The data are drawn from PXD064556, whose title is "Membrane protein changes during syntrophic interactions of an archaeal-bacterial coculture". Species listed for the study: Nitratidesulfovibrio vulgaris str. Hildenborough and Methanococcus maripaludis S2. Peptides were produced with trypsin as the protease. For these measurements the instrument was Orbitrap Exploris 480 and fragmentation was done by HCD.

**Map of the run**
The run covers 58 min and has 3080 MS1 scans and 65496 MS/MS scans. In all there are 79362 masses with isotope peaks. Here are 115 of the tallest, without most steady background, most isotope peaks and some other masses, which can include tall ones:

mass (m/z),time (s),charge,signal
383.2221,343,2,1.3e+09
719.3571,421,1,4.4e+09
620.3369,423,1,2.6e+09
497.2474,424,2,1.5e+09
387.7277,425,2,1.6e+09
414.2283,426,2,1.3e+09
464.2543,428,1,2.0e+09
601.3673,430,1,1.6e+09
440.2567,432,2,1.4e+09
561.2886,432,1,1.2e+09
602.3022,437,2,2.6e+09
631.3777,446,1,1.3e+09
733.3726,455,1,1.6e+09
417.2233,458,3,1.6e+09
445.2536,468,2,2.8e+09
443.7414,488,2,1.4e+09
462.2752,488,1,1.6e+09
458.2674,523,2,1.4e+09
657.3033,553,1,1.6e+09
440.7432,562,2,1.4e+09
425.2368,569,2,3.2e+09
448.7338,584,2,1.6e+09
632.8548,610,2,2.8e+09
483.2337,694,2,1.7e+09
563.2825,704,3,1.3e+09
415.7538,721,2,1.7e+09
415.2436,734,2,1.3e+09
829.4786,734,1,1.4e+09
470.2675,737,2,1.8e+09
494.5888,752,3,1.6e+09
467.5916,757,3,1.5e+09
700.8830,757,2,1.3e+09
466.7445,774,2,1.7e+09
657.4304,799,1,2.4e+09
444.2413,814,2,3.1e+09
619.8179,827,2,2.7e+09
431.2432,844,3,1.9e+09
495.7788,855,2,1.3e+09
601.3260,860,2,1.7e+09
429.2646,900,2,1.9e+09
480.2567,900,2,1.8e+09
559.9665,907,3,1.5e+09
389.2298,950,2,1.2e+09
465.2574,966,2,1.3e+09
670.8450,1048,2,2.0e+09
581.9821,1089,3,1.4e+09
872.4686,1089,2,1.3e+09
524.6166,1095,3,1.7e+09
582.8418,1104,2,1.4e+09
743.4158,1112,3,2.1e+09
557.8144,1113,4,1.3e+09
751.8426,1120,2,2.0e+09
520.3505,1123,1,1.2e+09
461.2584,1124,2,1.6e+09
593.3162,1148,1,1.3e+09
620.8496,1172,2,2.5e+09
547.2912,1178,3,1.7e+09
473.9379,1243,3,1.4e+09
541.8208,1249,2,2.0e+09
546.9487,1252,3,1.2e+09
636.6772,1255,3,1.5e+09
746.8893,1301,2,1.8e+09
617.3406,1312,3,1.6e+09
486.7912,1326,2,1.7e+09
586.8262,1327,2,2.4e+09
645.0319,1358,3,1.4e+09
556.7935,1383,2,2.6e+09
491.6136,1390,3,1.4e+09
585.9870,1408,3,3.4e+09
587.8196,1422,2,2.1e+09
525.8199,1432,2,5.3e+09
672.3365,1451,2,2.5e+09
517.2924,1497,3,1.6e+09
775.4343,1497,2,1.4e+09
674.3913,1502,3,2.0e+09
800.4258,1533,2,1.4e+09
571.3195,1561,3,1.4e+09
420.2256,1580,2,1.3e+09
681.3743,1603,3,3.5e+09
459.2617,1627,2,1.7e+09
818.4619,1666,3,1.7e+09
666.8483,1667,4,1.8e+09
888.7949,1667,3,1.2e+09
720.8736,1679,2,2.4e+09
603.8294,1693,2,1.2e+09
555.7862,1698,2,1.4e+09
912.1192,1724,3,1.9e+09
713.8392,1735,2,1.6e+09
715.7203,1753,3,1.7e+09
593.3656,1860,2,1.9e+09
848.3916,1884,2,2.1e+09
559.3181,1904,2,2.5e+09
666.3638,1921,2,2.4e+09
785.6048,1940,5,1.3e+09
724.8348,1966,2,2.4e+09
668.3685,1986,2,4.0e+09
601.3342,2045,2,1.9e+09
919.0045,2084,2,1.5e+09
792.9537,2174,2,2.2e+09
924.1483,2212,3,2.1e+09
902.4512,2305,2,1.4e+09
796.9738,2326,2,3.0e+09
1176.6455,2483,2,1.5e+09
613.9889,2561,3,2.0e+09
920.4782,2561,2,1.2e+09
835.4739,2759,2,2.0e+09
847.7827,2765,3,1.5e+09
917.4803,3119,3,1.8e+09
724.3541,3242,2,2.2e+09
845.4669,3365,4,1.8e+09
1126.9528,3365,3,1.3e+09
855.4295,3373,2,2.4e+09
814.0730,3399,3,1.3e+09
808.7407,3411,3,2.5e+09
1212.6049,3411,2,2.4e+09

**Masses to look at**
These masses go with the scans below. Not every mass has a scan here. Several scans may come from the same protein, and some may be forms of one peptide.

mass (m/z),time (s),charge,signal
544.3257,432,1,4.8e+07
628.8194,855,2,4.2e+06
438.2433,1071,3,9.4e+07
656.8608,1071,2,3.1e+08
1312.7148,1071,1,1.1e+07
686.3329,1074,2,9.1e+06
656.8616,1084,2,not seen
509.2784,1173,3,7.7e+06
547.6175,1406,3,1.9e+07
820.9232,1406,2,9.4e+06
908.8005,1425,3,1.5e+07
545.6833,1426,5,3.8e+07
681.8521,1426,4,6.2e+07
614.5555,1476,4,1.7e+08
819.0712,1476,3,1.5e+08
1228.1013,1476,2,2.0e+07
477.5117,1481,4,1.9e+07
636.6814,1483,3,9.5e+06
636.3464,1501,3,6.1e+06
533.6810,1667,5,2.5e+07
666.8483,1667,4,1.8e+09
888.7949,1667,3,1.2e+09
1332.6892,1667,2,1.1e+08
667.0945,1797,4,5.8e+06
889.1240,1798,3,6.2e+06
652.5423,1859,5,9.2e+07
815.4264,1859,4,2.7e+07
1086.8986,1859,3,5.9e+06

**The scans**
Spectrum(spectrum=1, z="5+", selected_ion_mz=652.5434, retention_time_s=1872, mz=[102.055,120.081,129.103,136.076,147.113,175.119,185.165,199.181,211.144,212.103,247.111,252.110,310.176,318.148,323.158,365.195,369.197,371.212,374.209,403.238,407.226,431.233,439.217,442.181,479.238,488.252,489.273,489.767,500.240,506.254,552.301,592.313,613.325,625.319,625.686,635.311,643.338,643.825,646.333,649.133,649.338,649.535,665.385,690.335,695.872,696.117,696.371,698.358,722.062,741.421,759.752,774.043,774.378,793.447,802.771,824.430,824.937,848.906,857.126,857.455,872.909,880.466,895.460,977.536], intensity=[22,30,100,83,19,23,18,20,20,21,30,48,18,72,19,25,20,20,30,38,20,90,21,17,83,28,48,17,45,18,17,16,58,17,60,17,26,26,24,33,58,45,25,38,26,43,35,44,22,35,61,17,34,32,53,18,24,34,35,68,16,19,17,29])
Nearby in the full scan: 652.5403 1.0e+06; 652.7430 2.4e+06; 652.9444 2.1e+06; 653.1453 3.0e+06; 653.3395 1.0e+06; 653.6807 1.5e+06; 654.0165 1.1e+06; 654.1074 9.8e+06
Interpreted peaks: 175.119 = y1 +R; 369.197 = y3 +GH; 500.240 = y4 +M; 613.325 = y5 +I; 741.421 = y6 +K; 371.212 = y6^2; 592.313 = y10^2; 698.358 = y12^2 +PD; 722.062 = y18^3; 759.752 = y19^3 +L; 802.771 = y20^3 +E; 857.126 = y21^3 +Y; 252.110 = b2 +NH; 365.195 = b3 +L; 479.238 = b4 +N; 690.335 = b6 +PN; 774.043 = b19^3; 649.133 = parent-NH3^5; 439.217 = IMGH internal; 102.055 = imm E; 136.076 = imm Y; 649.338 = parent-NH3^5 isotope; 649.535 = parent-NH3^5 2nd isotope; 774.378 = b19^3 isotope; 857.455 = y21^3 isotope
Proposed peptide: NHLNPNYELEKLREIPDEDVVKIMGHR (very high)
Source protein: Methyl-coenzyme M reductase subunit gamma (mcrG, Q6LWZ6)

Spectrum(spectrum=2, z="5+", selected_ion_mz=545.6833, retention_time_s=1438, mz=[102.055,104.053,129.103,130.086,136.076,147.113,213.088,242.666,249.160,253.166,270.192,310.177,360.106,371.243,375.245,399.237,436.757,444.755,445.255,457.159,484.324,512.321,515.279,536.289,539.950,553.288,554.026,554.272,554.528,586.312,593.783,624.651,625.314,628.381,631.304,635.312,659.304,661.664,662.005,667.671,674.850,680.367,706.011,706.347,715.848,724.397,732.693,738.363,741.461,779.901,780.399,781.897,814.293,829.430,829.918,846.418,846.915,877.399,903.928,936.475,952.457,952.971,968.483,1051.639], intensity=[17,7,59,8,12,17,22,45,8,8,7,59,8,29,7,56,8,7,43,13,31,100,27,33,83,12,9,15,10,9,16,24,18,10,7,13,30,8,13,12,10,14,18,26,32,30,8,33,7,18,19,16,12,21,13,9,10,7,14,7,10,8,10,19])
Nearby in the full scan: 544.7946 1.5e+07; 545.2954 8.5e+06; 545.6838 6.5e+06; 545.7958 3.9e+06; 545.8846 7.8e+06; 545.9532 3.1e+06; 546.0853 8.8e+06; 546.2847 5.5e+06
Interpreted peaks: 147.113 = y1 +K; 310.177 = y2 +Y; 593.783 = y10^2; 659.304 = y11^2 +M; 715.848 = y12^2 +I; 779.901 = y13^2 +K; 829.430 = y14^2 +V; 553.288 = y14^3; 586.312 = y15^3 +V; 936.475 = y16^2 +D; 624.651 = y16^3; 667.671 = y17^3 +E; 706.011 = y18^3 +D; 738.363 = y19^3 +P; 270.192 = b2 +LR; 399.237 = b3 +E; 512.321 = b4 +I; 724.397 = b6 +PD; 968.483 = b8 +ED; 129.103 = y1-H2O; 130.086 = y1-NH3; 253.166 = b2-NH3; 371.243 = a3; 484.324 = a4; 213.088 = PD internal; 360.106 = DED internal; 457.159 = PDED internal; 102.055 = imm E; 104.053 = imm M; 136.076 = imm Y; 706.347 = y18^3 isotope; 780.399 = y13^2 isotope
Proposed peptide: LREIPDEDVVKIMGHRQPGEDYK (very high)
Source protein: Methyl-coenzyme M reductase subunit gamma (mcrG, Q6LWZ6)

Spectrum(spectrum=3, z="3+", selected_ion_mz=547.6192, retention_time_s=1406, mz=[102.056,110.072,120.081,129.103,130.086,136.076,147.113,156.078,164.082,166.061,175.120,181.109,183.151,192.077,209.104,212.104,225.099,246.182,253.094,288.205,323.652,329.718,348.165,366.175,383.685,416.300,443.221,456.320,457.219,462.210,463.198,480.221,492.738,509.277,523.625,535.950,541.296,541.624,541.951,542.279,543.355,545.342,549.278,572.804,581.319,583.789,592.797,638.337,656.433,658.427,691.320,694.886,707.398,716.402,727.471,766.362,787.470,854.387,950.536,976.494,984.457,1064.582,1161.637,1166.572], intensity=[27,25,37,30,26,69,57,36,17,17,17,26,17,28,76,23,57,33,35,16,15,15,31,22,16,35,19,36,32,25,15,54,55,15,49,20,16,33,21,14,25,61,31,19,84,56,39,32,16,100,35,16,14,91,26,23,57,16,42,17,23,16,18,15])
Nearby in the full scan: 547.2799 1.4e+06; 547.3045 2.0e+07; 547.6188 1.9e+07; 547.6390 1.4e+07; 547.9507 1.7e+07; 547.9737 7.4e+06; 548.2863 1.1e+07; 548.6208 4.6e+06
Interpreted peaks: 175.120 = y1 +R; 288.205 = y2 +L; 416.300 = y3 +K; 545.342 = y4 +E; 658.427 = y5 +L; 329.718 = y5^2; 787.470 = y6 +E; 950.536 = y7 +Y; 1064.582 = y8 +N; 1161.637 = y9 +P; 581.319 = y9^2; 638.337 = y10^2 +N; 694.886 = y11^2 +L; 509.277 = y12^3 +H; 253.094 = b2 +N(+0.98)H; 366.175 = b3 +L; 480.221 = b4 +N; 691.320 = b6 +PN; 854.387 = b7 +Y; 572.804 = y9-NH3^2; 348.165 = b3-H2O; 462.210 = b4-H2O; 463.198 = b4-NH3; 225.099 = a2; 541.624 = parent-H2O^3; 541.951 = parent-NH3^3; 212.104 = NP internal; 102.056 = imm E; 110.072 = imm H; 136.076 = imm Y
Proposed peptide: N(+0.98)HLNPNYELEKLR (very high)
Source protein: Methyl-coenzyme M reductase subunit gamma (mcrG, Q6LWZ6)

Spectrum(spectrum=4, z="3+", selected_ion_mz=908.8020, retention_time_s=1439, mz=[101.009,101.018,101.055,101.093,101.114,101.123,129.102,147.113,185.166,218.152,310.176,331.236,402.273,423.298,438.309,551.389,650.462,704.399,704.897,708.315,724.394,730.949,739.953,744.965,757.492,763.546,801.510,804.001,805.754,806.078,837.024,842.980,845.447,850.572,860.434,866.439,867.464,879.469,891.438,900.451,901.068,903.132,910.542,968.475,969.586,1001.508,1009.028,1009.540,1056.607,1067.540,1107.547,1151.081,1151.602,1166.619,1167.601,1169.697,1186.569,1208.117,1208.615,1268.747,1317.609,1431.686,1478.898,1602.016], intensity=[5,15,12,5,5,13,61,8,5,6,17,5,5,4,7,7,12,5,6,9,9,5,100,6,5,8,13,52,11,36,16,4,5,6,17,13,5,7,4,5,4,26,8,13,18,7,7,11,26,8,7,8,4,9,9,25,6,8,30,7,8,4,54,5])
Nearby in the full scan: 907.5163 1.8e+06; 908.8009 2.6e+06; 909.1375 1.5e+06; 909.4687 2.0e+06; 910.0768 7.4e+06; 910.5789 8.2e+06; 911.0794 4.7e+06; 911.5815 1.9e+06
The same neutral mass as scan 2, at another charge and at about the same time. The peaks in common include scan 2's b6, b8, y1 and y2.
Interpreted peaks: 147.113 = y1 +K; 310.176 = y2 +Y; 708.315 = y6; 1186.569 = y10; 1317.609 = y11 +M; 724.394 = b6; 968.475 = b8 +ED; 1067.540 = b9 +V; 1166.619 = b10 +V; 704.399 = b12^2 +KI; 1009.028 = b17^2; 1208.117 = b21^2; 129.102 = y1-H2O; 903.132 = parent-NH3^3; 704.897 = b12^2 isotope
Proposed peptide: LREIPDEDVVKIMGHRQPGEDYK (high)
Source protein: Methyl-coenzyme M reductase subunit gamma (mcrG, Q6LWZ6)

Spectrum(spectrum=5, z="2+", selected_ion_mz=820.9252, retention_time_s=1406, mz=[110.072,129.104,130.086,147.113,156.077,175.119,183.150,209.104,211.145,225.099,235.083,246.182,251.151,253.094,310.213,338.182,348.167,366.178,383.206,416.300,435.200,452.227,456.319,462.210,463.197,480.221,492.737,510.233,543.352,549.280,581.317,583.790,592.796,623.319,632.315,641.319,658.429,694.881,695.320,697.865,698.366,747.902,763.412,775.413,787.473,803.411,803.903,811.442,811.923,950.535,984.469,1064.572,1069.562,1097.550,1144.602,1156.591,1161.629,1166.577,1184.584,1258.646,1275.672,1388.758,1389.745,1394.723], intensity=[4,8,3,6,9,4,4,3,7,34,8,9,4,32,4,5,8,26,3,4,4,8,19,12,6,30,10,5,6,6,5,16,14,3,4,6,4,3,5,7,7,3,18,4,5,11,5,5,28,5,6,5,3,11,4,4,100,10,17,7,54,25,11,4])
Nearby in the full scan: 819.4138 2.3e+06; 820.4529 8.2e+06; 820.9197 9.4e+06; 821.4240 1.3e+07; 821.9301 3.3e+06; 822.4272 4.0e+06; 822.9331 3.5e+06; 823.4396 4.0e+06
Same neutral mass as scan 3, at another charge and at about the same time. Shared peaks include scan 3's y3, y5, y6, y7, y8, y9, y9^2 and y11^2.
Interpreted peaks: 175.119 = y1 +R; 416.300 = y3 +KL; 658.429 = y5 +LE; 787.473 = y6 +E; 950.535 = y7 +Y; 1064.572 = y8 +N; 1161.629 = y9 +P; 581.317 = y9^2; 1275.672 = y10 +N; 1388.758 = y11 +L; 694.881 = y11^2; 763.412 = y12^2 +H; 253.094 = b2 +N(+0.98)H; 366.178 = b3 +L; 480.221 = b4 +N; 1144.602 = y9-NH3; 1258.646 = y10-NH3; 235.083 = b2-H2O; 348.167 = b3-H2O; 462.210 = b4-H2O; 463.197 = b4-NH3; 225.099 = a2; 338.182 = a3; 452.227 = a4; 811.923 = parent-H2O^2; 251.151 = HL internal; 110.072 = imm H
Proposed peptide: N(+0.98)HLNPNYELEKLR (very high)
Source protein: Methyl-coenzyme M reductase subunit gamma (mcrG, Q6LWZ6)

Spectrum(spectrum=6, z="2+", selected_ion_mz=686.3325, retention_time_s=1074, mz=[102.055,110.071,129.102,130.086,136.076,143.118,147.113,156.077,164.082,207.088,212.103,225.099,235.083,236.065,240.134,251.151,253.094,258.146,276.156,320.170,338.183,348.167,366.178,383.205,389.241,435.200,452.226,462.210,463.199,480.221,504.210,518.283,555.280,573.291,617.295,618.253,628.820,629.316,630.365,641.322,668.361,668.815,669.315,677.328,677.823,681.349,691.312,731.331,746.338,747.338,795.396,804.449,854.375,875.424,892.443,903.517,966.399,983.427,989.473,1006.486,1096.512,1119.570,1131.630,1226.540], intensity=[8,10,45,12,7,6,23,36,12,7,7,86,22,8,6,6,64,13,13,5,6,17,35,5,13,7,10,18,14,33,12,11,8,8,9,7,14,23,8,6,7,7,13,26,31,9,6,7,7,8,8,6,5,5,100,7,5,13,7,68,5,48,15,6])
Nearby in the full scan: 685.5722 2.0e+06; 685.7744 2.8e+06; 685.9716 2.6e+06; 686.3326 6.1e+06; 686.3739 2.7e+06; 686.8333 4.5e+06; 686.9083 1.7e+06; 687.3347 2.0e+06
Against scan 3, the neutral mass is about 269.19 Da lighter. Recurring here: scan 3's b2, b3, b4, b6 and b7. Shifted by that mass: that scan's y3 to 147.113 (y1 here), y4 to 276.156 (y2 here), y5 to 389.241 (y3 here), y6 to 518.283 (y4 here), y7 to 681.349 (y5 here).
Interpreted peaks: 147.113 = y1 +K; 276.156 = y2 +E; 389.241 = y3 +L; 518.283 = y4 +E; 681.349 = y5 +Y; 795.396 = y6 +N; 892.443 = y7 +P; 1006.486 = y8 +N; 1119.570 = y9 +L; 628.820 = y10^2 +H; 253.094 = b2 +N(+0.98)H; 366.178 = b3 +L; 480.221 = b4 +N; 691.312 = b6 +PN; 854.375 = b7 +Y; 983.427 = b8 +E; 1096.512 = b9 +L; 129.102 = y1-H2O; 130.086 = y1-NH3; 258.146 = y2-H2O; 875.424 = y7-NH3; 235.083 = b2-H2O; 236.065 = b2-NH3; 348.167 = b3-H2O; 462.210 = b4-H2O; 463.199 = b4-NH3; 966.399 = b8-NH3; 225.099 = a2; 338.183 = a3; 452.226 = a4; 677.328 = parent-H2O^2; 677.823 = parent-NH3^2; 212.103 = NP internal; 251.151 = HL internal; 504.210 = PNYE internal; 617.295 = PNYEL internal; 746.338 = PNYELE internal; 102.055 = imm E; 110.071 = imm H; 136.076 = imm Y
Proposed peptide: N(+0.98)HLNPNYELEK (very high)
Source protein: Methyl-coenzyme M reductase subunit gamma (mcrG, Q6LWZ6)

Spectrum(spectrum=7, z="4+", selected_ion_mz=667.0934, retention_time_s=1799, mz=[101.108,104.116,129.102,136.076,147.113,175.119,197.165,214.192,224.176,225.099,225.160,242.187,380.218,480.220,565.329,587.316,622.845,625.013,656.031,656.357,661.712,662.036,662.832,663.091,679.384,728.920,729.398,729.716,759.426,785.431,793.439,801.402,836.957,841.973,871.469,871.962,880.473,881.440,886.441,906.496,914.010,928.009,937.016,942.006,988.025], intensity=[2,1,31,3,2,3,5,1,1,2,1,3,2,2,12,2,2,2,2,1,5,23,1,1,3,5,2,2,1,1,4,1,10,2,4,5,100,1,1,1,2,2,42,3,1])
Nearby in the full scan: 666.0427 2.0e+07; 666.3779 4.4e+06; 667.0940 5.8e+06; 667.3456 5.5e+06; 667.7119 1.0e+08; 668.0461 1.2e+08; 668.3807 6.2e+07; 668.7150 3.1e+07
Interpreted peaks: 147.113 = y1 +K; 801.402 = y7; 785.431 = y13^2; 841.973 = y14^2 +L; 906.496 = y15^2 +E; 988.025 = y16^2 +Y; 480.220 = b4; 129.102 = y1-H2O; 662.832 = parent-NH3^4; 101.108 = imm K; 136.076 = imm Y
Proposed peptide: NHLN(+0.98)PNYELEKLREIPDEDVVK (low); or N(+0.98)HLNPNYELEKLREIPDEDVVK (very low)
Localization is not certain.
Source protein: Methyl-coenzyme M reductase subunit gamma (mcrG, Q6LWZ6)

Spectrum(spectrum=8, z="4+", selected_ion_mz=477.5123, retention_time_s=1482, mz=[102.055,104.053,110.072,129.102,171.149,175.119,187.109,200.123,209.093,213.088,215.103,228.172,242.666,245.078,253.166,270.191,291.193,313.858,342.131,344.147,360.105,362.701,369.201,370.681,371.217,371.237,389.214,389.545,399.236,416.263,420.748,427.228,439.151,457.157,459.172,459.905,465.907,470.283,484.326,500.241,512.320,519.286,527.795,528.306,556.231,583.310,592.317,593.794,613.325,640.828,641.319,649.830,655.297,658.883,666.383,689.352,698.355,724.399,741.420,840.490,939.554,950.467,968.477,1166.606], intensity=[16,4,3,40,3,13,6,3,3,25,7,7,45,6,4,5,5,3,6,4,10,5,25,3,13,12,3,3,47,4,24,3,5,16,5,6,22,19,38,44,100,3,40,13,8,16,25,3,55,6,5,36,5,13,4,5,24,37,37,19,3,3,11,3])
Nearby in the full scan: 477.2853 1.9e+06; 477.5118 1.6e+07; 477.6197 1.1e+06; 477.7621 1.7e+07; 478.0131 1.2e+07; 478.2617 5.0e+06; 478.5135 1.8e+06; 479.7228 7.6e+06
Relative to scan 2, this peptide measures about 817.36 Da lighter. Recurring here: that scan's b2, b3, b4, b6 and b8. Moved by the same mass, divided by the ion's charge: scan 2's y13^2 to 371.217 (y6^2 here), y14^2 to 420.748 (y7^2 here), y15^3 to 313.858 (y8^3 here), y16^2 to 527.795 (y9^2 here), y19^3 to 465.907 (y12^3 here).
Interpreted peaks: 175.119 = y1 +R; 369.201 = y3 +GH; 500.241 = y4 +M; 613.325 = y5 +I; 741.420 = y6 +K; 371.217 = y6^2; 840.490 = y7 +V; 420.748 = y7^2; 939.554 = y8 +V; 470.283 = y8^2; 313.858 = y8^3; 527.795 = y9^2 +D; 592.317 = y10^2 +E; 649.830 = y11^2 +D; 698.355 = y12^2 +P; 465.907 = y12^3; 270.191 = b2 +LR; 399.236 = b3 +E; 200.123 = b3^2; 512.320 = b4 +I; 724.399 = b6 +PD; 362.701 = b6^2; 427.228 = b7^2 +E; 968.477 = b8 +D; 1166.606 = b10 +VV; 519.286 = y9-NH3^2; 583.310 = y10-H2O^2; 640.828 = y11-H2O^2; 641.319 = y11-NH3^2; 689.352 = y12-H2O^2; 253.166 = b2-NH3; 950.467 = b8-H2O; 371.237 = a3; 484.326 = a4; 187.109 = DV-CO internal; 213.088 = PD internal; 215.103 = DV internal; 228.172 = VK internal; 245.078 = DE internal; 342.131 = PDE internal; 344.147 = EDV internal; 360.105 = DED internal; 457.157 = PDED internal; 459.172 = DEDV internal; 655.297 = PDEDVV internal; 102.055 = imm E; 104.053 = imm M; 110.072 = imm H
Proposed peptide: LREIPDEDVVKIMGHR (very high)
Source protein: Methyl-coenzyme M reductase subunit gamma (mcrG, Q6LWZ6)

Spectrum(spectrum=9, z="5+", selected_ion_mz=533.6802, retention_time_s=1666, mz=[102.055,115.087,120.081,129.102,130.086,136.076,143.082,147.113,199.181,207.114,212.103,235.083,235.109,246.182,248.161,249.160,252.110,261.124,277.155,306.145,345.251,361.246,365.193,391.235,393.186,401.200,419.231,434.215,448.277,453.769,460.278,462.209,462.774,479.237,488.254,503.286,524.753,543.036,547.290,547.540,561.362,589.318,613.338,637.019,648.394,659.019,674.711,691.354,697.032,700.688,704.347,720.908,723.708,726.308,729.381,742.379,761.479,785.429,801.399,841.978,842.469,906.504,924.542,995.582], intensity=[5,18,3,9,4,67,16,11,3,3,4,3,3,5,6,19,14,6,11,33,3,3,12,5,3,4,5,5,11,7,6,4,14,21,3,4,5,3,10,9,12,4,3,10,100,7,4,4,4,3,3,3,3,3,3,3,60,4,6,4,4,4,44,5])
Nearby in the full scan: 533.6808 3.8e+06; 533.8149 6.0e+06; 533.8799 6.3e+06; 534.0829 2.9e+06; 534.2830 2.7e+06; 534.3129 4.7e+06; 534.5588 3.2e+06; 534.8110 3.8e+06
Compared with scan 1, this peptide measures about 594.32 Da lighter. Recurring here: that scan's b2, b3 and b4. Moved by the same mass, divided by the ion's charge: scan 1's y12^2 to 401.200 (y7^2 here), y21^3 to 659.019 (y16^3 here).
Interpreted peaks: 147.113 = y1 +K; 246.182 = y2 +V; 345.251 = y3 +V; 460.278 = y4 +D; 589.318 = y5 +E; 704.347 = y6 +D; 801.399 = y7 +P; 401.200 = y7^2; 720.908 = y12^2; 785.429 = y13^2 +E; 841.978 = y14^2 +L; 659.019 = y16^3 +YE; 697.032 = y17^3 +N; 729.381 = y18^3 +P; 252.110 = b2 +NH; 365.193 = b3 +L; 479.237 = b4 +N; 129.102 = y1-H2O; 130.086 = y1-NH3; 235.083 = b2-NH3; 462.209 = b4-NH3; 102.055 = imm E; 136.076 = imm Y
Proposed peptide: NHLNPNYELEKLREIPDEDVVK (very high)
Source protein: Methyl-coenzyme M reductase subunit gamma (mcrG, Q6LWZ6)
Likely co-fragmented peptide: AAYLSISITK/2 at m/z 533.81, with 143.082 = b2; 248.161 = y2; 306.145 = b3; 361.246 = y3; 419.231 = b4; 448.277 = y4; 561.362 = y5; 648.394 = y6; 761.479 = y7; 924.542 = y8; 995.582 = y9

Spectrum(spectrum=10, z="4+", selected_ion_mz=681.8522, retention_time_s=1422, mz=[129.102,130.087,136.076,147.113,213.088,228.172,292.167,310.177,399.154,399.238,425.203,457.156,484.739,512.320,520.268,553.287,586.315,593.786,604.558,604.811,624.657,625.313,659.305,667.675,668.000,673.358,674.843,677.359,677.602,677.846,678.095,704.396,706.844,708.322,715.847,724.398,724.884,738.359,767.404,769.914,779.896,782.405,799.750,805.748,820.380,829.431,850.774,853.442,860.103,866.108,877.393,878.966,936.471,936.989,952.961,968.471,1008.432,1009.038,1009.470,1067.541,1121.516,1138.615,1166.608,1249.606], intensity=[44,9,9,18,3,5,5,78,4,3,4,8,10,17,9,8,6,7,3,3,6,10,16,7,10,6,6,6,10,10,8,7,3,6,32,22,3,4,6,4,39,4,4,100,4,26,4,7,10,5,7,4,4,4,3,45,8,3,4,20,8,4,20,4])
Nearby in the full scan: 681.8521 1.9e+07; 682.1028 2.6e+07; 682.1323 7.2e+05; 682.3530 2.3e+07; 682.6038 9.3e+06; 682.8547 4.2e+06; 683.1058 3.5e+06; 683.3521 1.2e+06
The same neutral mass as scan 2, at another charge and at about the same time. Shared peaks include that scan's y13^2, y14^2, y14^3, y15^3, y16^2, y16^3, y17^3 and y19^3.
Interpreted peaks: 147.113 = y1 +K; 310.177 = y2 +Y; 425.203 = y3 +D; 708.322 = y6 +PGE; 593.786 = y10^2; 659.305 = y11^2 +M; 715.847 = y12^2 +I; 779.896 = y13^2 +K; 520.268 = y13^3; 829.431 = y14^2 +V; 553.287 = y14^3; 878.966 = y15^2 +V; 586.315 = y15^3; 936.471 = y16^2 +D; 624.657 = y16^3; 667.675 = y17^3 +E; 738.359 = y19^3 +PD; 399.238 = b3 +LRE; 512.320 = b4 +I; 724.398 = b6 +PD; 853.442 = b7 +E; 968.471 = b8 +D; 484.739 = b8^2; 1067.541 = b9 +V; 1166.608 = b10 +V; 704.396 = b12^2 +KI; 769.914 = b13^2 +M; 1009.038 = b17^2; 767.404 = b20^3 +PGE; 805.748 = b21^3 +D; 860.103 = b22^3 +Y; 129.102 = y1-H2O; 130.087 = y1-NH3; 292.167 = y2-H2O; 706.844 = y12-H2O^2; 1138.615 = a10; 677.602 = parent-NH3^4; 213.088 = PD internal; 228.172 = VK internal; 399.154 = PGED internal; 457.156 = PDED internal; 136.076 = imm Y
Proposed peptide: LREIPDEDVVKIMGHRQPGEDYK (very high)
Source protein: Methyl-coenzyme M reductase subunit gamma (mcrG, Q6LWZ6)

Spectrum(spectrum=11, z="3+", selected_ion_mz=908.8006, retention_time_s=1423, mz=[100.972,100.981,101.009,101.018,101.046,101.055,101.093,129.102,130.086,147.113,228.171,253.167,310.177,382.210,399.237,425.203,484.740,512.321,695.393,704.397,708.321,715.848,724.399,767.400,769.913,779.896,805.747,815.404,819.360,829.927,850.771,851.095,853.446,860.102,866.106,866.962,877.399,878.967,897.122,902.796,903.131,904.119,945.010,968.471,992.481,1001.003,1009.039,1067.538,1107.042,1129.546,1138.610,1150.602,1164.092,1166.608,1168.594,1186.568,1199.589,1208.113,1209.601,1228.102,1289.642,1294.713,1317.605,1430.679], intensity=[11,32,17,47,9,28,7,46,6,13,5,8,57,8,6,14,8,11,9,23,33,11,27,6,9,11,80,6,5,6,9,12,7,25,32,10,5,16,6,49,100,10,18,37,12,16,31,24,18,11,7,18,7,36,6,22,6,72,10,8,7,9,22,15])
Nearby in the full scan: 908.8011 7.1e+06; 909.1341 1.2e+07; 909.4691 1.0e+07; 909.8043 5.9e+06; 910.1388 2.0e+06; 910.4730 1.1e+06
The same neutral mass as scan 2, at another charge and at about the same time. The peaks in common include scan 2's b3, b4, b6, b8, y1, y2, y12^2 and y13^2.
Interpreted peaks: 147.113 = y1 +K; 310.177 = y2 +Y; 425.203 = y3 +D; 708.321 = y6 +PGE; 992.481 = y8 +RQ; 1129.546 = y9 +H; 1186.568 = y10 +G; 1317.605 = y11 +M; 1430.679 = y12 +I; 715.848 = y12^2; 779.896 = y13^2 +K; 878.967 = y15^2 +VV; 1001.003 = y17^2 +ED; 1107.042 = y19^2 +PD; 1228.102 = y21^2 +EI; 399.237 = b3 +LRE; 512.321 = b4 +I; 724.399 = b6 +PD; 853.446 = b7 +E; 968.471 = b8 +D; 484.740 = b8^2; 1067.538 = b9 +V; 1166.608 = b10 +V; 1294.713 = b11 +K; 704.397 = b12^2 +I; 769.913 = b13^2 +M; 866.962 = b15^2 +GH; 945.010 = b16^2 +R; 1009.039 = b17^2 +Q; 1150.602 = b20^2 +PGE; 1208.113 = b21^2 +D; 1289.642 = b22^2 +Y; 129.102 = y1-H2O; 130.086 = y1-NH3; 819.360 = y7-NH3; 253.167 = b2-NH3; 382.210 = b3-NH3; 695.393 = b12-H2O^2; 1199.589 = b21-NH3^2; 1138.610 = a10; 902.796 = parent-H2O^3; 903.131 = parent-NH3^3; 228.171 = VK internal
Proposed peptide: LREIPDEDVVKIMGHRQPGEDYK (very high)
Source protein: Methyl-coenzyme M reductase subunit gamma (mcrG, Q6LWZ6)

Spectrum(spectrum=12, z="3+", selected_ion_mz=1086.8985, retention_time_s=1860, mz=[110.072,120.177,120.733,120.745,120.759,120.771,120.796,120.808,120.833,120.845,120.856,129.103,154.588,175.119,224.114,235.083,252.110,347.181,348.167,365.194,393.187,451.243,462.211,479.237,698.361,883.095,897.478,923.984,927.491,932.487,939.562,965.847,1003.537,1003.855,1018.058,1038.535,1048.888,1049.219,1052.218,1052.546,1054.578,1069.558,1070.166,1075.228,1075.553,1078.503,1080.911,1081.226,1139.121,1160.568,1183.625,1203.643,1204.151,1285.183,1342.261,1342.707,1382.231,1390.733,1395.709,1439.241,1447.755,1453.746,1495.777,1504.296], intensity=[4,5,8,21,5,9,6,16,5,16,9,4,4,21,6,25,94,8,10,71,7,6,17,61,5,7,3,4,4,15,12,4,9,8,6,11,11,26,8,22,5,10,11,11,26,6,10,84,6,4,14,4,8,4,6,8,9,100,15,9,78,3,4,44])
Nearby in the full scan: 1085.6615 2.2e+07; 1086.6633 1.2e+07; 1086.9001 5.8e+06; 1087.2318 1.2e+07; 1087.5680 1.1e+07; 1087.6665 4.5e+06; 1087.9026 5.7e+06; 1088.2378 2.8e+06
Same neutral mass as scan 1, at another charge and at about the same time. Shared peaks include scan 1's b2, b3, b4, y1 and y12^2.
Interpreted peaks: 175.119 = y1 +R; 939.562 = y8; 1054.578 = y9 +D; 1183.625 = y10 +E; 1395.709 = y12 +PD; 698.361 = y12^2; 897.478 = y15^2 +REI; 1018.058 = y17^2 +KL; 1139.121 = y19^2 +LE; 1203.643 = y20^2 +E; 1285.183 = y21^2 +Y; 1390.733 = y23^2 +PN; 1447.755 = y24^2 +N; 1504.296 = y25^2 +L; 1048.888 = y26^3 +H; 252.110 = b2 +NH; 365.194 = b3 +L; 479.237 = b4 +N; 932.487 = b15^2; 1038.535 = b17^2 +PD; 1160.568 = b19^2 +ED; 1382.231 = y23-NH3^2; 1439.241 = y24-NH3^2; 1495.777 = y25-NH3^2; 235.083 = b2-NH3; 347.181 = b3-H2O; 348.167 = b3-NH3; 462.211 = b4-NH3; 1078.503 = b9-NH3; 923.984 = b15-NH3^2; 224.114 = a2; 451.243 = a4; 1080.911 = parent-H2O^3; 1081.226 = parent-NH3^3; 110.072 = imm H; 1049.219 = y26^3 isotope; 1204.151 = y20^2 isotope
Proposed peptide: NHLNPNYELEKLREIPDEDVVKIMGHR (very high)
Source protein: Methyl-coenzyme M reductase subunit gamma (mcrG, Q6LWZ6)

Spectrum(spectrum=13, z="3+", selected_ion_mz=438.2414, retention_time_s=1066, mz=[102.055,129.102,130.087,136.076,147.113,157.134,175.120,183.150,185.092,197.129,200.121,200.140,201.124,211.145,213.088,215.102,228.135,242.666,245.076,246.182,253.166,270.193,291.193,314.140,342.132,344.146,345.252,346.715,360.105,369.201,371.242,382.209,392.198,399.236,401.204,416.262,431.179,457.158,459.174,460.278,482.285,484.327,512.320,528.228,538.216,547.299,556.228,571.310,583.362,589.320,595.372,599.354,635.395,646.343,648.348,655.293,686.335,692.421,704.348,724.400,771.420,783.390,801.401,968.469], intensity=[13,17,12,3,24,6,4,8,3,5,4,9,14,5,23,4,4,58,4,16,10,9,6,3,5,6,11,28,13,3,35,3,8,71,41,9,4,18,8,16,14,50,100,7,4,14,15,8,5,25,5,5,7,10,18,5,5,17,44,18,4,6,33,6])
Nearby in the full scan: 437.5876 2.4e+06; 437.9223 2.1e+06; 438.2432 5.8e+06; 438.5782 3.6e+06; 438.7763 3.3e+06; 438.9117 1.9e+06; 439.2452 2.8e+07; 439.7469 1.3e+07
Against scan 8, this peptide measures about 594.32 Da lighter. Shared peaks include scan 8's b2, b3, b3^2, b4, b6 and b8. Moved by the same mass, divided by the ion's charge: scan 8's y12^2 to 401.204 (y7^2 here).
Interpreted peaks: 147.113 = y1 +K; 246.182 = y2 +V; 345.252 = y3 +V; 460.278 = y4 +D; 589.320 = y5 +E; 704.348 = y6 +D; 801.401 = y7 +P; 401.204 = y7^2; 270.193 = b2 +LR; 399.236 = b3 +E; 200.121 = b3^2; 512.320 = b4 +I; 724.400 = b6 +PD; 968.469 = b8 +ED; 129.102 = y1-H2O; 130.087 = y1-NH3; 571.310 = y5-H2O; 686.335 = y6-H2O; 783.390 = y7-H2O; 392.198 = y7-H2O^2; 253.166 = b2-NH3; 382.209 = b3-NH3; 371.242 = a3; 484.327 = a4; 183.150 = IP-CO internal; 185.092 = PD-CO internal; 211.145 = IP internal; 213.088 = PD internal; 215.102 = DV internal; 245.076 = DE internal; 342.132 = PDE internal; 344.146 = EDV internal; 360.105 = DED internal; 457.158 = PDED internal; 459.174 = DEDV internal; 556.228 = PDEDV internal; 655.293 = PDEDVV internal; 102.055 = imm E
Proposed peptide: LREIPDEDVVK (very high)
Source protein: Methyl-coenzyme M reductase subunit gamma (mcrG, Q6LWZ6)

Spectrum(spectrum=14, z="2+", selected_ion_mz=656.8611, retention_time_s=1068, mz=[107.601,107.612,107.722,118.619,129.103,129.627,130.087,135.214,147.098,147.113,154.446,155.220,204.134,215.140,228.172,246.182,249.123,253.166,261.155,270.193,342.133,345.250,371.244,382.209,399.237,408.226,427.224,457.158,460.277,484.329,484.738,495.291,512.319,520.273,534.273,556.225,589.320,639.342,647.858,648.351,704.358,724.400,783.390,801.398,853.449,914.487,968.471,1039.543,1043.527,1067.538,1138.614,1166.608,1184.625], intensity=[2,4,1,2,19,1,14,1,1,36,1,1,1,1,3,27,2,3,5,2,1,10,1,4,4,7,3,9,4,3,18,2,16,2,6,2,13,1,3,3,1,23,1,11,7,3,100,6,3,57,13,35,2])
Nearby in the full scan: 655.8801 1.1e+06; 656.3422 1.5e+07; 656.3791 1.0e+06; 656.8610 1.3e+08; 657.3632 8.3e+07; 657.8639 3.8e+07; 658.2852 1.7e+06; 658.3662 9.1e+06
Same neutral mass as scan 13, at another charge and at about the same time. Recurring here: that scan's b6, b8, y1, y2, y3, y4, y5 and y7.
Interpreted peaks: 147.113 = y1 +K; 246.182 = y2 +V; 345.250 = y3 +V; 460.277 = y4 +D; 589.320 = y5 +E; 801.398 = y7 +PD; 914.487 = y8 +I; 1043.527 = y9 +E; 270.193 = b2 +LR; 399.237 = b3 +E; 512.319 = b4 +I; 724.400 = b6 +PD; 853.449 = b7 +E; 427.224 = b7^2; 968.471 = b8 +D; 484.738 = b8^2; 1067.538 = b9 +V; 534.273 = b9^2; 1166.608 = b10 +V; 129.103 = y1-H2O; 130.087 = y1-NH3; 228.172 = y2-H2O; 783.390 = y7-H2O; 253.166 = b2-NH3; 382.209 = b3-NH3; 495.291 = b4-NH3; 371.244 = a3; 484.329 = a4; 1039.543 = a9; 1138.614 = a10; 647.858 = parent-H2O^2; 648.351 = parent-NH3^2; 342.133 = PDE internal; 457.158 = PDED internal; 556.225 = PDEDV internal
Proposed peptide: LREIPDEDVVK (very high)
Source protein: Methyl-coenzyme M reductase subunit gamma (mcrG, Q6LWZ6)

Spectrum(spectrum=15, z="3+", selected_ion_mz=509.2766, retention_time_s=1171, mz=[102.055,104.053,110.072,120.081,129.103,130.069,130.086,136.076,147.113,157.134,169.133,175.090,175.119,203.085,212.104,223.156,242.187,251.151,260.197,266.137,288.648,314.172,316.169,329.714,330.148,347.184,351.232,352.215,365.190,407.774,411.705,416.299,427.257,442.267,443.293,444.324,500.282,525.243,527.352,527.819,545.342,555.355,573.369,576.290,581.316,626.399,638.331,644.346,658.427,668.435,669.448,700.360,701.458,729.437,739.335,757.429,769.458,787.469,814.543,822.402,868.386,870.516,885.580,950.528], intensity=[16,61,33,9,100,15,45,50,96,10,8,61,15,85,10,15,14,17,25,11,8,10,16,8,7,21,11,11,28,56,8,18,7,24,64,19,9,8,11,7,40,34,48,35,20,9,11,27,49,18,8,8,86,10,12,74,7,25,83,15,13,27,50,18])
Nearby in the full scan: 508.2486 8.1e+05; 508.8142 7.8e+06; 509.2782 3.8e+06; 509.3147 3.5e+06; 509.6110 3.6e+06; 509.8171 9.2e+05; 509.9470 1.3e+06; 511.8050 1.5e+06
Compared with scan 3, this peptide measures about 115.03 Da lighter. Recurring here: that scan's y3, y4, y5, y5^2, y6, y7, y9^2 and y10^2. Shifted by that mass: scan 3's b3 to 251.151 (b2 here), b4 to 365.190 (b3 here), b6 to 576.290 (b5 here).
Interpreted peaks: 175.119 = y1 +R; 416.299 = y3 +KL; 545.342 = y4 +E; 658.427 = y5 +L; 329.714 = y5^2; 787.469 = y6 +E; 950.528 = y7 +Y; 581.316 = y9^2 +PN; 638.331 = y10^2 +N; 251.151 = b2 +HL; 365.190 = b3 +N; 576.290 = b5 +PN; 288.648 = b5^2; 868.386 = b7 +YE; 769.458 = y6-H2O; 347.184 = b3-H2O; 223.156 = a2; 102.055 = imm E; 110.072 = imm H; 136.076 = imm Y
Proposed peptide: HLNPNYELEKLR (very high)
Source protein: Methyl-coenzyme M reductase subunit gamma (mcrG, Q6LWZ6)

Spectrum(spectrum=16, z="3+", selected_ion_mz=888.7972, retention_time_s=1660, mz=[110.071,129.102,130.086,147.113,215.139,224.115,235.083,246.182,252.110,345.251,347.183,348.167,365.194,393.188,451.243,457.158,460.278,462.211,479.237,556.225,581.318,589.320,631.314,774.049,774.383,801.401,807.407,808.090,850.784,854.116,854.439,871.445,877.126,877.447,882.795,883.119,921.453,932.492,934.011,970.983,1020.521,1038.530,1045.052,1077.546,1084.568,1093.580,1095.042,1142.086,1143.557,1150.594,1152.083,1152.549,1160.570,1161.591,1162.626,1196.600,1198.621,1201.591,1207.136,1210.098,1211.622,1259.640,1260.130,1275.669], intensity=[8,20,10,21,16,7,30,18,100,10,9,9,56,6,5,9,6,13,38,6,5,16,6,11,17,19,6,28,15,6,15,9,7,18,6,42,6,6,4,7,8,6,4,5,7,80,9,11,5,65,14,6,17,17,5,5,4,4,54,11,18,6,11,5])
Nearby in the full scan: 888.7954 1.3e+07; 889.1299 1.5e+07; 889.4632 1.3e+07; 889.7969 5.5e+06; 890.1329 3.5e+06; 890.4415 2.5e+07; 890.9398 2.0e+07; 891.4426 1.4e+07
The same neutral mass as scan 9, at another charge and at about the same time. Shared peaks include scan 9's b3, b4, y1, y2, y3, y4, y5 and y7.
Interpreted peaks: 147.113 = y1 +K; 246.182 = y2 +V; 345.251 = y3 +V; 460.278 = y4 +D; 589.320 = y5 +E; 801.401 = y7 +PD; 1045.052 = y17^2; 1093.580 = y18^2 +P; 1150.594 = y19^2 +N; 1207.136 = y20^2 +L; 1275.669 = y21^2 +H; 850.784 = y21^3; 252.110 = b2 +NH; 365.194 = b3 +L; 479.237 = b4 +N; 932.492 = b15^2; 1038.530 = b17^2 +PD; 1160.570 = b19^2 +ED; 1210.098 = b20^2 +V; 1259.640 = b21^2 +V; 129.102 = y1-H2O; 130.086 = y1-NH3; 1084.568 = y18-H2O^2; 1142.086 = y19-NH3^2; 1198.621 = y20-NH3^2; 235.083 = b2-NH3; 347.183 = b3-H2O; 348.167 = b3-NH3; 462.211 = b4-NH3; 1201.591 = b20-NH3^2; 224.115 = a2; 451.243 = a4; 882.795 = parent-H2O^3; 883.119 = parent-NH3^3; 457.158 = PDED internal; 556.225 = PDEDV internal; 110.071 = imm H
Proposed peptide: NHLNPNYELEKLREIPDEDVVK (very high)
Source protein: Methyl-coenzyme M reductase subunit gamma (mcrG, Q6LWZ6)

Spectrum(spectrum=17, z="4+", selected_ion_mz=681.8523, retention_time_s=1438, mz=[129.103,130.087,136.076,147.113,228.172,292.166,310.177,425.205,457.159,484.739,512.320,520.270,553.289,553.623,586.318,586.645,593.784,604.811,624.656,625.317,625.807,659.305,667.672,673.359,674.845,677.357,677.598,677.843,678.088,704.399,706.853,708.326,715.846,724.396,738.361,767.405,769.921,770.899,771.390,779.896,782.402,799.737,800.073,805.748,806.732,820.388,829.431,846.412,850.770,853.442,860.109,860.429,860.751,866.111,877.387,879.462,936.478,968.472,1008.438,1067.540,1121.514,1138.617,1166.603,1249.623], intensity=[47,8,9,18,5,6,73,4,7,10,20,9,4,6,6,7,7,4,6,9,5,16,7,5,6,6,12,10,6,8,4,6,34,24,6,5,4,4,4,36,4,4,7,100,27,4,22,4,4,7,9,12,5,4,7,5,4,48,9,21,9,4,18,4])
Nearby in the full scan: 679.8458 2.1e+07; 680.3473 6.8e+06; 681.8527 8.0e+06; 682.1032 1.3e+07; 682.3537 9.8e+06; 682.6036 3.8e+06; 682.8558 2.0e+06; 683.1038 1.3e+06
The same neutral mass as scan 2, in a different charge state and at about the same time. Recurring here: that scan's y13^2, y14^2, y14^3, y15^3, y16^2, y16^3, y17^3 and y19^3.
Interpreted peaks: 147.113 = y1 +K; 310.177 = y2 +Y; 425.205 = y3 +D; 708.326 = y6 +PGE; 593.784 = y10^2; 659.305 = y11^2 +M; 715.846 = y12^2 +I; 779.896 = y13^2 +K; 520.270 = y13^3; 829.431 = y14^2 +V; 553.289 = y14^3; 586.318 = y15^3 +V; 936.478 = y16^2 +D; 624.656 = y16^3; 667.672 = y17^3 +E; 738.361 = y19^3 +PD; 512.320 = b4; 724.396 = b6 +PD; 853.442 = b7 +E; 968.472 = b8 +D; 484.739 = b8^2; 1067.540 = b9 +V; 1166.603 = b10 +V; 704.399 = b12^2 +KI; 769.921 = b13^2 +M; 767.405 = b20^3; 805.748 = b21^3 +D; 860.109 = b22^3 +Y; 129.103 = y1-H2O; 130.087 = y1-NH3; 292.166 = y2-H2O; 706.853 = y12-H2O^2; 770.899 = y13-H2O^2; 771.390 = y13-NH3^2; 1138.617 = a10; 677.357 = parent-H2O^4; 677.598 = parent-NH3^4; 228.172 = VK internal; 457.159 = PDED internal; 136.076 = imm Y; 553.623 = y14^3 isotope
Proposed peptide: LREIPDEDVVKIMGHRQPGEDYK (very high)
Source protein: Methyl-coenzyme M reductase subunit gamma (mcrG, Q6LWZ6)

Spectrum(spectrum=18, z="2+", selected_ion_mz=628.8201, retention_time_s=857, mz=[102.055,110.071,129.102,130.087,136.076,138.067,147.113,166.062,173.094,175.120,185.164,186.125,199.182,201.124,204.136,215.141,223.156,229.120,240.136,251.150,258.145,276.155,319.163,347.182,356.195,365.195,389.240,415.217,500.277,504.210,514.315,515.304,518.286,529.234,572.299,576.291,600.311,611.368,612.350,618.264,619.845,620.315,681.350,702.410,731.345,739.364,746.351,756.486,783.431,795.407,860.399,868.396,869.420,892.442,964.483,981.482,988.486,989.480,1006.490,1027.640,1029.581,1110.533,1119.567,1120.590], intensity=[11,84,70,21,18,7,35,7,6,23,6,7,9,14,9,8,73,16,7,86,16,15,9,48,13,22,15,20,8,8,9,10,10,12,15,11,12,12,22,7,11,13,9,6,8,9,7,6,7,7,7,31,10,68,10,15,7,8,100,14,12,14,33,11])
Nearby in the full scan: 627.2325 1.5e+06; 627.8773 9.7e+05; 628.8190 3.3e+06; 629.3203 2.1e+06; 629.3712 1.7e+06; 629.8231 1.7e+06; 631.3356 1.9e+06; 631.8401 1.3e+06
Compared with scan 15, the neutral mass is about 269.18 Da lighter. The peaks in common include that scan's b2, b3, b5 and b7. Shifted by that mass: scan 15's y3 to 147.113 (y1 here), y4 to 276.155 (y2 here), y5 to 389.240 (y3 here), y6 to 518.286 (y4 here), y7 to 681.350 (y5 here).
Interpreted peaks: 147.113 = y1 +K; 276.155 = y2 +E; 389.240 = y3 +L; 518.286 = y4 +E; 681.350 = y5 +Y; 892.442 = y7 +PN; 1006.490 = y8 +N; 1119.567 = y9 +L; 251.150 = b2 +HL; 365.195 = b3 +N; 576.291 = b5 +PN; 739.364 = b6 +Y; 868.396 = b7 +E; 981.482 = b8 +L; 1110.533 = b9 +E; 129.102 = y1-H2O; 130.087 = y1-NH3; 258.145 = y2-H2O; 500.277 = y4-H2O; 988.486 = y8-H2O; 347.182 = b3-H2O; 223.156 = a2; 620.315 = parent-NH3^2; 504.210 = PNYE internal; 102.055 = imm E; 110.071 = imm H; 136.076 = imm Y
Proposed peptide: HLNPNYELEK (very high)
Source protein: Methyl-coenzyme M reductase subunit gamma (mcrG, Q6LWZ6)

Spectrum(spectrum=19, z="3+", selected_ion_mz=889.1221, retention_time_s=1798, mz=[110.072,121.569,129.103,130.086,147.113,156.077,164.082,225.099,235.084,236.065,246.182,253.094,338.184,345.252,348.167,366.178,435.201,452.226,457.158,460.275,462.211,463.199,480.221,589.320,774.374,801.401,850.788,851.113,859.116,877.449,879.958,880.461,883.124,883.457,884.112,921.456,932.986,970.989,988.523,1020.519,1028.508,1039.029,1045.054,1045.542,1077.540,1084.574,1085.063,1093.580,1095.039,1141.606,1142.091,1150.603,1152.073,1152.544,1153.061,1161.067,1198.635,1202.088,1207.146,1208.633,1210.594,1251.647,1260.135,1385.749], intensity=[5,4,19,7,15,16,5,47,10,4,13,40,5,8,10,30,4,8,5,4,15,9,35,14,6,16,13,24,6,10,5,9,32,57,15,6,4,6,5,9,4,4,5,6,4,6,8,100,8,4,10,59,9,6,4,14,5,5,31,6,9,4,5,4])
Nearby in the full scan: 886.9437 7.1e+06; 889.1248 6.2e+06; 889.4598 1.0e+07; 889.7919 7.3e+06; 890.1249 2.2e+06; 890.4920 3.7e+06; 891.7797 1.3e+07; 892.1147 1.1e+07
Against scan 16, this peptide measures about 0.97 Da heavier. Shared peaks include scan 16's y3, y4, y5, y7, y17^2, y18^2, y19^2 and y20^2. Shifted by that mass, divided by the ion's charge: that scan's b3 to 366.178, b4 to 480.221, b15^2 to 932.986, b17^2 to 1039.029, b19^2 to 1161.067.
Interpreted peaks: 147.113 = y1 +K; 246.182 = y2 +V; 345.252 = y3 +V; 460.275 = y4 +D; 589.320 = y5 +E; 801.401 = y7 +PD; 1045.054 = y17^2; 1093.580 = y18^2 +P; 1150.603 = y19^2 +N; 1207.146 = y20^2 +L; 253.094 = b2 +N(+0.98)H; 366.178 = b3 +L; 480.221 = b4 +N; 932.986 = b15^2; 1039.029 = b17^2 +PD; 1161.067 = b19^2 +ED; 1210.594 = b20^2 +V; 1260.135 = b21^2 +V; 129.103 = y1-H2O; 130.086 = y1-NH3; 1084.574 = y18-H2O^2; 1085.063 = y18-NH3^2; 1141.606 = y19-H2O^2; 1142.091 = y19-NH3^2; 1198.635 = y20-NH3^2; 235.084 = b2-H2O; 236.065 = b2-NH3; 348.167 = b3-H2O; 462.211 = b4-H2O; 463.199 = b4-NH3; 1095.039 = b18-NH3^2; 1152.073 = b19-H2O^2; 1152.544 = b19-NH3^2; 1202.088 = b20-NH3^2; 225.099 = a2; 338.184 = a3; 452.226 = a4; 883.124 = parent-H2O^3; 883.457 = parent-NH3^3; 457.158 = PDED internal; 110.072 = imm H
Proposed peptide: N(+0.98)HLNPNYELEKLREIPDEDVVK (high)
Source protein: Methyl-coenzyme M reductase subunit gamma (mcrG, Q6LWZ6)

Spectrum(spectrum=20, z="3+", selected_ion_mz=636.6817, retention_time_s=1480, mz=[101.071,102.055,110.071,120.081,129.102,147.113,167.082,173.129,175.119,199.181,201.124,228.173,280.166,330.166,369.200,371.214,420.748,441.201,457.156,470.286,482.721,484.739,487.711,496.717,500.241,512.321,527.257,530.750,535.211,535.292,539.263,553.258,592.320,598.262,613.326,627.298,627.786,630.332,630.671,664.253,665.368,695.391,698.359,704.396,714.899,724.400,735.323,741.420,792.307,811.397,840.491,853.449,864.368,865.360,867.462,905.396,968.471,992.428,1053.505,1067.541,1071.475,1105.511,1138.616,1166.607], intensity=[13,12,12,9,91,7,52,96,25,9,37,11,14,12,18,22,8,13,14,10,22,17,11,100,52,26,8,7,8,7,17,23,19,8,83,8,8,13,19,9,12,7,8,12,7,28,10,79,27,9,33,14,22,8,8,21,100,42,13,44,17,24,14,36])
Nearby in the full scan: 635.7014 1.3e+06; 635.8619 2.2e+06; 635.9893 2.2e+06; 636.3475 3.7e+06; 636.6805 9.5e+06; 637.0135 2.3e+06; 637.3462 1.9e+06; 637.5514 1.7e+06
Interpreted peaks: 175.119 = y1 +R; 369.200 = y3 +GH; 500.241 = y4 +M; 613.326 = y5 +I; 741.420 = y6 +K; 371.214 = y6^2; 840.491 = y7 +V; 420.748 = y7^2; 470.286 = y8^2 +V; 592.320 = y10^2 +ED; 698.359 = y12^2 +PD; 512.321 = b4; 724.400 = b6 +PD; 853.449 = b7 +E; 968.471 = b8 +D; 484.739 = b8^2; 1067.541 = b9 +V; 1166.607 = b10 +V; 704.396 = b12^2 +KI; 695.391 = b12-H2O^2; 1138.616 = a10; 630.671 = parent-NH3^3; 228.173 = VK internal; 457.156 = PDED internal; 102.055 = imm E; 110.071 = imm H
Proposed peptide: LREIPDEDVVKIMGHR selected as M+1 (very high)
Source protein: Methyl-coenzyme M reductase subunit gamma (mcrG, Q6LWZ6)

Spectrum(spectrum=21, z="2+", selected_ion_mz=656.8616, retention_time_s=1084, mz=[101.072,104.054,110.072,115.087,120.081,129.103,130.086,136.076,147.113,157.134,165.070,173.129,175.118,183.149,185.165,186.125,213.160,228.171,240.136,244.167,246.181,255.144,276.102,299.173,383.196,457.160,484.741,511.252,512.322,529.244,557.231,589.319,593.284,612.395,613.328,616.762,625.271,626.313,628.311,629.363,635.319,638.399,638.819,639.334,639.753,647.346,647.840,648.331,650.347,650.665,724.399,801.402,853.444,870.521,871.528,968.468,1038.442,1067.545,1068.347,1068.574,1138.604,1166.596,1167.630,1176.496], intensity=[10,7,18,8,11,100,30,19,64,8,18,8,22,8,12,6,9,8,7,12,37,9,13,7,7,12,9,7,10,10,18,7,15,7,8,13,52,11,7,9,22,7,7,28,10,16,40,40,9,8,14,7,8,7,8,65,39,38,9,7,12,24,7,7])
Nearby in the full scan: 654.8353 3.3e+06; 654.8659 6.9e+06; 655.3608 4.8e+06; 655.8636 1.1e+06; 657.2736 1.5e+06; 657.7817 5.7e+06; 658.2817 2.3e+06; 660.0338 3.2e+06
Same precursor as scan 14 and at about the same time. Recurring here: scan 14's b8, b8^2, b9, b10, y1, y2, y5 and y7.
Interpreted peaks: 147.113 = y1 +K; 246.181 = y2 +V; 589.319 = y5 +EDV; 801.402 = y7 +PD; 512.322 = b4; 724.399 = b6 +PD; 853.444 = b7 +E; 968.468 = b8 +D; 484.741 = b8^2; 1067.545 = b9 +V; 1166.596 = b10 +V; 129.103 = y1-H2O; 130.086 = y1-NH3; 228.171 = y2-H2O; 1138.604 = a10; 457.160 = PDED internal
Proposed peptide: LREIPDEDVVK (very high)
Source protein: Methyl-coenzyme M reductase subunit gamma (mcrG, Q6LWZ6)

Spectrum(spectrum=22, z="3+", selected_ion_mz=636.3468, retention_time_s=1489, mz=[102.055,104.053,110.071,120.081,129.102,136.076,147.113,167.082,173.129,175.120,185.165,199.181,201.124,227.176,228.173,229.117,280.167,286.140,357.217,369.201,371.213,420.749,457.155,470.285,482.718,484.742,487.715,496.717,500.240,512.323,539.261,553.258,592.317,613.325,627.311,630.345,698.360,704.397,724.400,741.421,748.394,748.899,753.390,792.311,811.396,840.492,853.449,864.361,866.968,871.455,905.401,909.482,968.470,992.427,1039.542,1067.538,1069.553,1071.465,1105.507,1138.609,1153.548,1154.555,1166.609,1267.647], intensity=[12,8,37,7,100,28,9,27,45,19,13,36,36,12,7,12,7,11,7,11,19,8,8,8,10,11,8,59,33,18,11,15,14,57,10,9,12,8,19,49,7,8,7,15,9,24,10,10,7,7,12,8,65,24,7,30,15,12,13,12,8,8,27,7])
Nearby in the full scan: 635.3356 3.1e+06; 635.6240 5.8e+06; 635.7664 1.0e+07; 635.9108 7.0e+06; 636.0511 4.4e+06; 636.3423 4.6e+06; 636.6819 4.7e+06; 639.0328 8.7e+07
The same neutral mass as scan 8, at another charge and at about the same time. The peaks in common include scan 8's y5, y6, y6^2, y7, y7^2, y8^2, y10^2 and y12^2.
Interpreted peaks: 175.120 = y1 +R; 369.201 = y3 +GH; 500.240 = y4 +M; 613.325 = y5 +I; 741.421 = y6 +K; 371.213 = y6^2; 840.492 = y7 +V; 420.749 = y7^2; 470.285 = y8^2 +V; 592.317 = y10^2 +ED; 698.360 = y12^2 +PD; 512.323 = b4; 724.400 = b6 +PD; 853.449 = b7 +E; 968.470 = b8 +D; 484.742 = b8^2; 1067.538 = b9 +V; 1166.609 = b10 +V; 704.397 = b12^2 +KI; 866.968 = b15^2 +MGH; 1039.542 = a9; 1138.609 = a10; 630.345 = parent-H2O^3; 228.173 = VK internal; 457.155 = PDED internal; 102.055 = imm E; 104.053 = imm M; 110.071 = imm H
Proposed peptide: LREIPDEDVVKIMGHR (very high)
Source protein: Methyl-coenzyme M reductase subunit gamma (mcrG, Q6LWZ6)

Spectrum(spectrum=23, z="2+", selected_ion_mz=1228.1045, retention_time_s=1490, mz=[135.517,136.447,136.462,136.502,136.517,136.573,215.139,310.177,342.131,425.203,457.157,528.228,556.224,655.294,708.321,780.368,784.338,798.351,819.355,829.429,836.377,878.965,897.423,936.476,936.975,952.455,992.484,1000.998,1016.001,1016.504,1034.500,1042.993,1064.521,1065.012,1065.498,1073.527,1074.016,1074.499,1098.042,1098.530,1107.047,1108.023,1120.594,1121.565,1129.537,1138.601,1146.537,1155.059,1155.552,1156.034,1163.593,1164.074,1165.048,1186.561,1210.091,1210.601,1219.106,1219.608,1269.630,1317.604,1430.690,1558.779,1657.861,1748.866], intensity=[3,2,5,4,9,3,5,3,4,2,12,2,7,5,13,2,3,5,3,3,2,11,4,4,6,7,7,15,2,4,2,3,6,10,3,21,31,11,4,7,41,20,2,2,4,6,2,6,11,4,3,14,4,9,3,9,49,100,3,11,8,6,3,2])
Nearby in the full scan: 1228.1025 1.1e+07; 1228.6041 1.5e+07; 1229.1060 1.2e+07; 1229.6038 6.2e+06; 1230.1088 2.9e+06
Against scan 10, this peptide measures about 269.19 Da lighter. Shared peaks include scan 10's y2, y3, y6, y14^2, y15^2 and y16^2. Moved by the same mass: scan 10's b9 to 798.351 (b7 here), b10 to 897.423 (b8 here).
Interpreted peaks: 310.177 = y2 +YK; 425.203 = y3 +D; 708.321 = y6 +PGE; 836.377 = y7 +Q; 992.484 = y8 +R; 1129.537 = y9 +H; 1186.561 = y10 +G; 1317.604 = y11 +M; 1430.690 = y12 +I; 1558.779 = y13 +K; 1657.861 = y14 +V; 829.429 = y14^2; 878.965 = y15^2 +V; 936.476 = y16^2 +D; 1000.998 = y17^2 +E; 1107.047 = y19^2 +PD; 1163.593 = y20^2 +I; 798.351 = b7; 897.423 = b8 +V; 1138.601 = b10 +KI; 1269.630 = b11 +M; 1016.001 = b18^2; 1073.527 = b19^2 +D; 1155.059 = b20^2 +Y; 819.355 = y7-NH3; 1098.042 = y19-H2O^2; 1098.530 = y19-NH3^2; 1120.594 = b10-H2O; 1121.565 = b10-NH3; 1064.521 = b19-H2O^2; 1065.012 = b19-NH3^2; 1146.537 = b20-NH3^2; 215.139 = a2; 1219.106 = parent-H2O^2; 342.131 = PDE internal; 457.157 = PDED internal; 556.224 = PDEDV internal; 655.294 = PDEDVV internal; 936.975 = y16^2 isotope; 1016.504 = b18^2 isotope; 1155.552 = b20^2 isotope; 1219.608 = parent-H2O^2 isotope
Proposed peptide: EIPDEDVVKIMGHRQPGEDYK (very high)
Source protein: Methyl-coenzyme M reductase subunit gamma (mcrG, Q6LWZ6)

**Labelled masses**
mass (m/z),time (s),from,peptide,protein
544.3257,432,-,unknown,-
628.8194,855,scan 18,HLNPNYELEK,mcrG
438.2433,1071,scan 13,LREIPDEDVVK,mcrG
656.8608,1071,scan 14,LREIPDEDVVK,mcrG
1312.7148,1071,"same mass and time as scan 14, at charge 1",LREIPDEDVVK,mcrG
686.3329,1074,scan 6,N(+0.98)HLNPNYELEK,mcrG
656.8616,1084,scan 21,LREIPDEDVVK,mcrG
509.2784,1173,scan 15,HLNPNYELEKLR,mcrG
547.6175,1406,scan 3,N(+0.98)HLNPNYELEKLR,mcrG
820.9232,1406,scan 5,N(+0.98)HLNPNYELEKLR,mcrG
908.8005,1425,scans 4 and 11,LREIPDEDVVKIMGHRQPGEDYK,mcrG
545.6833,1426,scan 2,LREIPDEDVVKIMGHRQPGEDYK,mcrG
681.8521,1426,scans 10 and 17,LREIPDEDVVKIMGHRQPGEDYK,mcrG
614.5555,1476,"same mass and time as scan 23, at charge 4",EIPDEDVVKIMGHRQPGEDYK,mcrG
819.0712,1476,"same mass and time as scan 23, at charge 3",EIPDEDVVKIMGHRQPGEDYK,mcrG
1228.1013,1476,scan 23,EIPDEDVVKIMGHRQPGEDYK,mcrG
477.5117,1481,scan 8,LREIPDEDVVKIMGHR,mcrG
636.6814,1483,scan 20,LREIPDEDVVKIMGHR selected as M+1,mcrG
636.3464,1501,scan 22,LREIPDEDVVKIMGHR,mcrG
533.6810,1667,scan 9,NHLNPNYELEKLREIPDEDVVK,mcrG
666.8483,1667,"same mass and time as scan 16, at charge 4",NHLNPNYELEKLREIPDEDVVK,mcrG
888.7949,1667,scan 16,NHLNPNYELEKLREIPDEDVVK,mcrG
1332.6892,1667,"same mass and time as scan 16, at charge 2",NHLNPNYELEKLREIPDEDVVK,mcrG
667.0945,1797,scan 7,NHLN(+0.98)PNYELEKLREIPDEDVVK (site uncertain),mcrG
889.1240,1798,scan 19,N(+0.98)HLNPNYELEKLREIPDEDVVK,mcrG
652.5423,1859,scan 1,NHLNPNYELEKLREIPDEDVVKIMGHR,mcrG
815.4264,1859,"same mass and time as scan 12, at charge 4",NHLNPNYELEKLREIPDEDVVKIMGHR,mcrG
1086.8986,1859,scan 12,NHLNPNYELEKLREIPDEDVVKIMGHR,mcrG

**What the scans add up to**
- Scans 1, 2, 3, 4, 5, 6, 7, 8, 9, 10, 11, 12, 13, 14, 15, 16, 17, 18, 19, 20, 21, 22 and 23: 10 peptides of Methyl-coenzyme M reductase subunit gamma (mcrG, Q6LWZ6). These scans cover residues 20-53 of its 260 residues.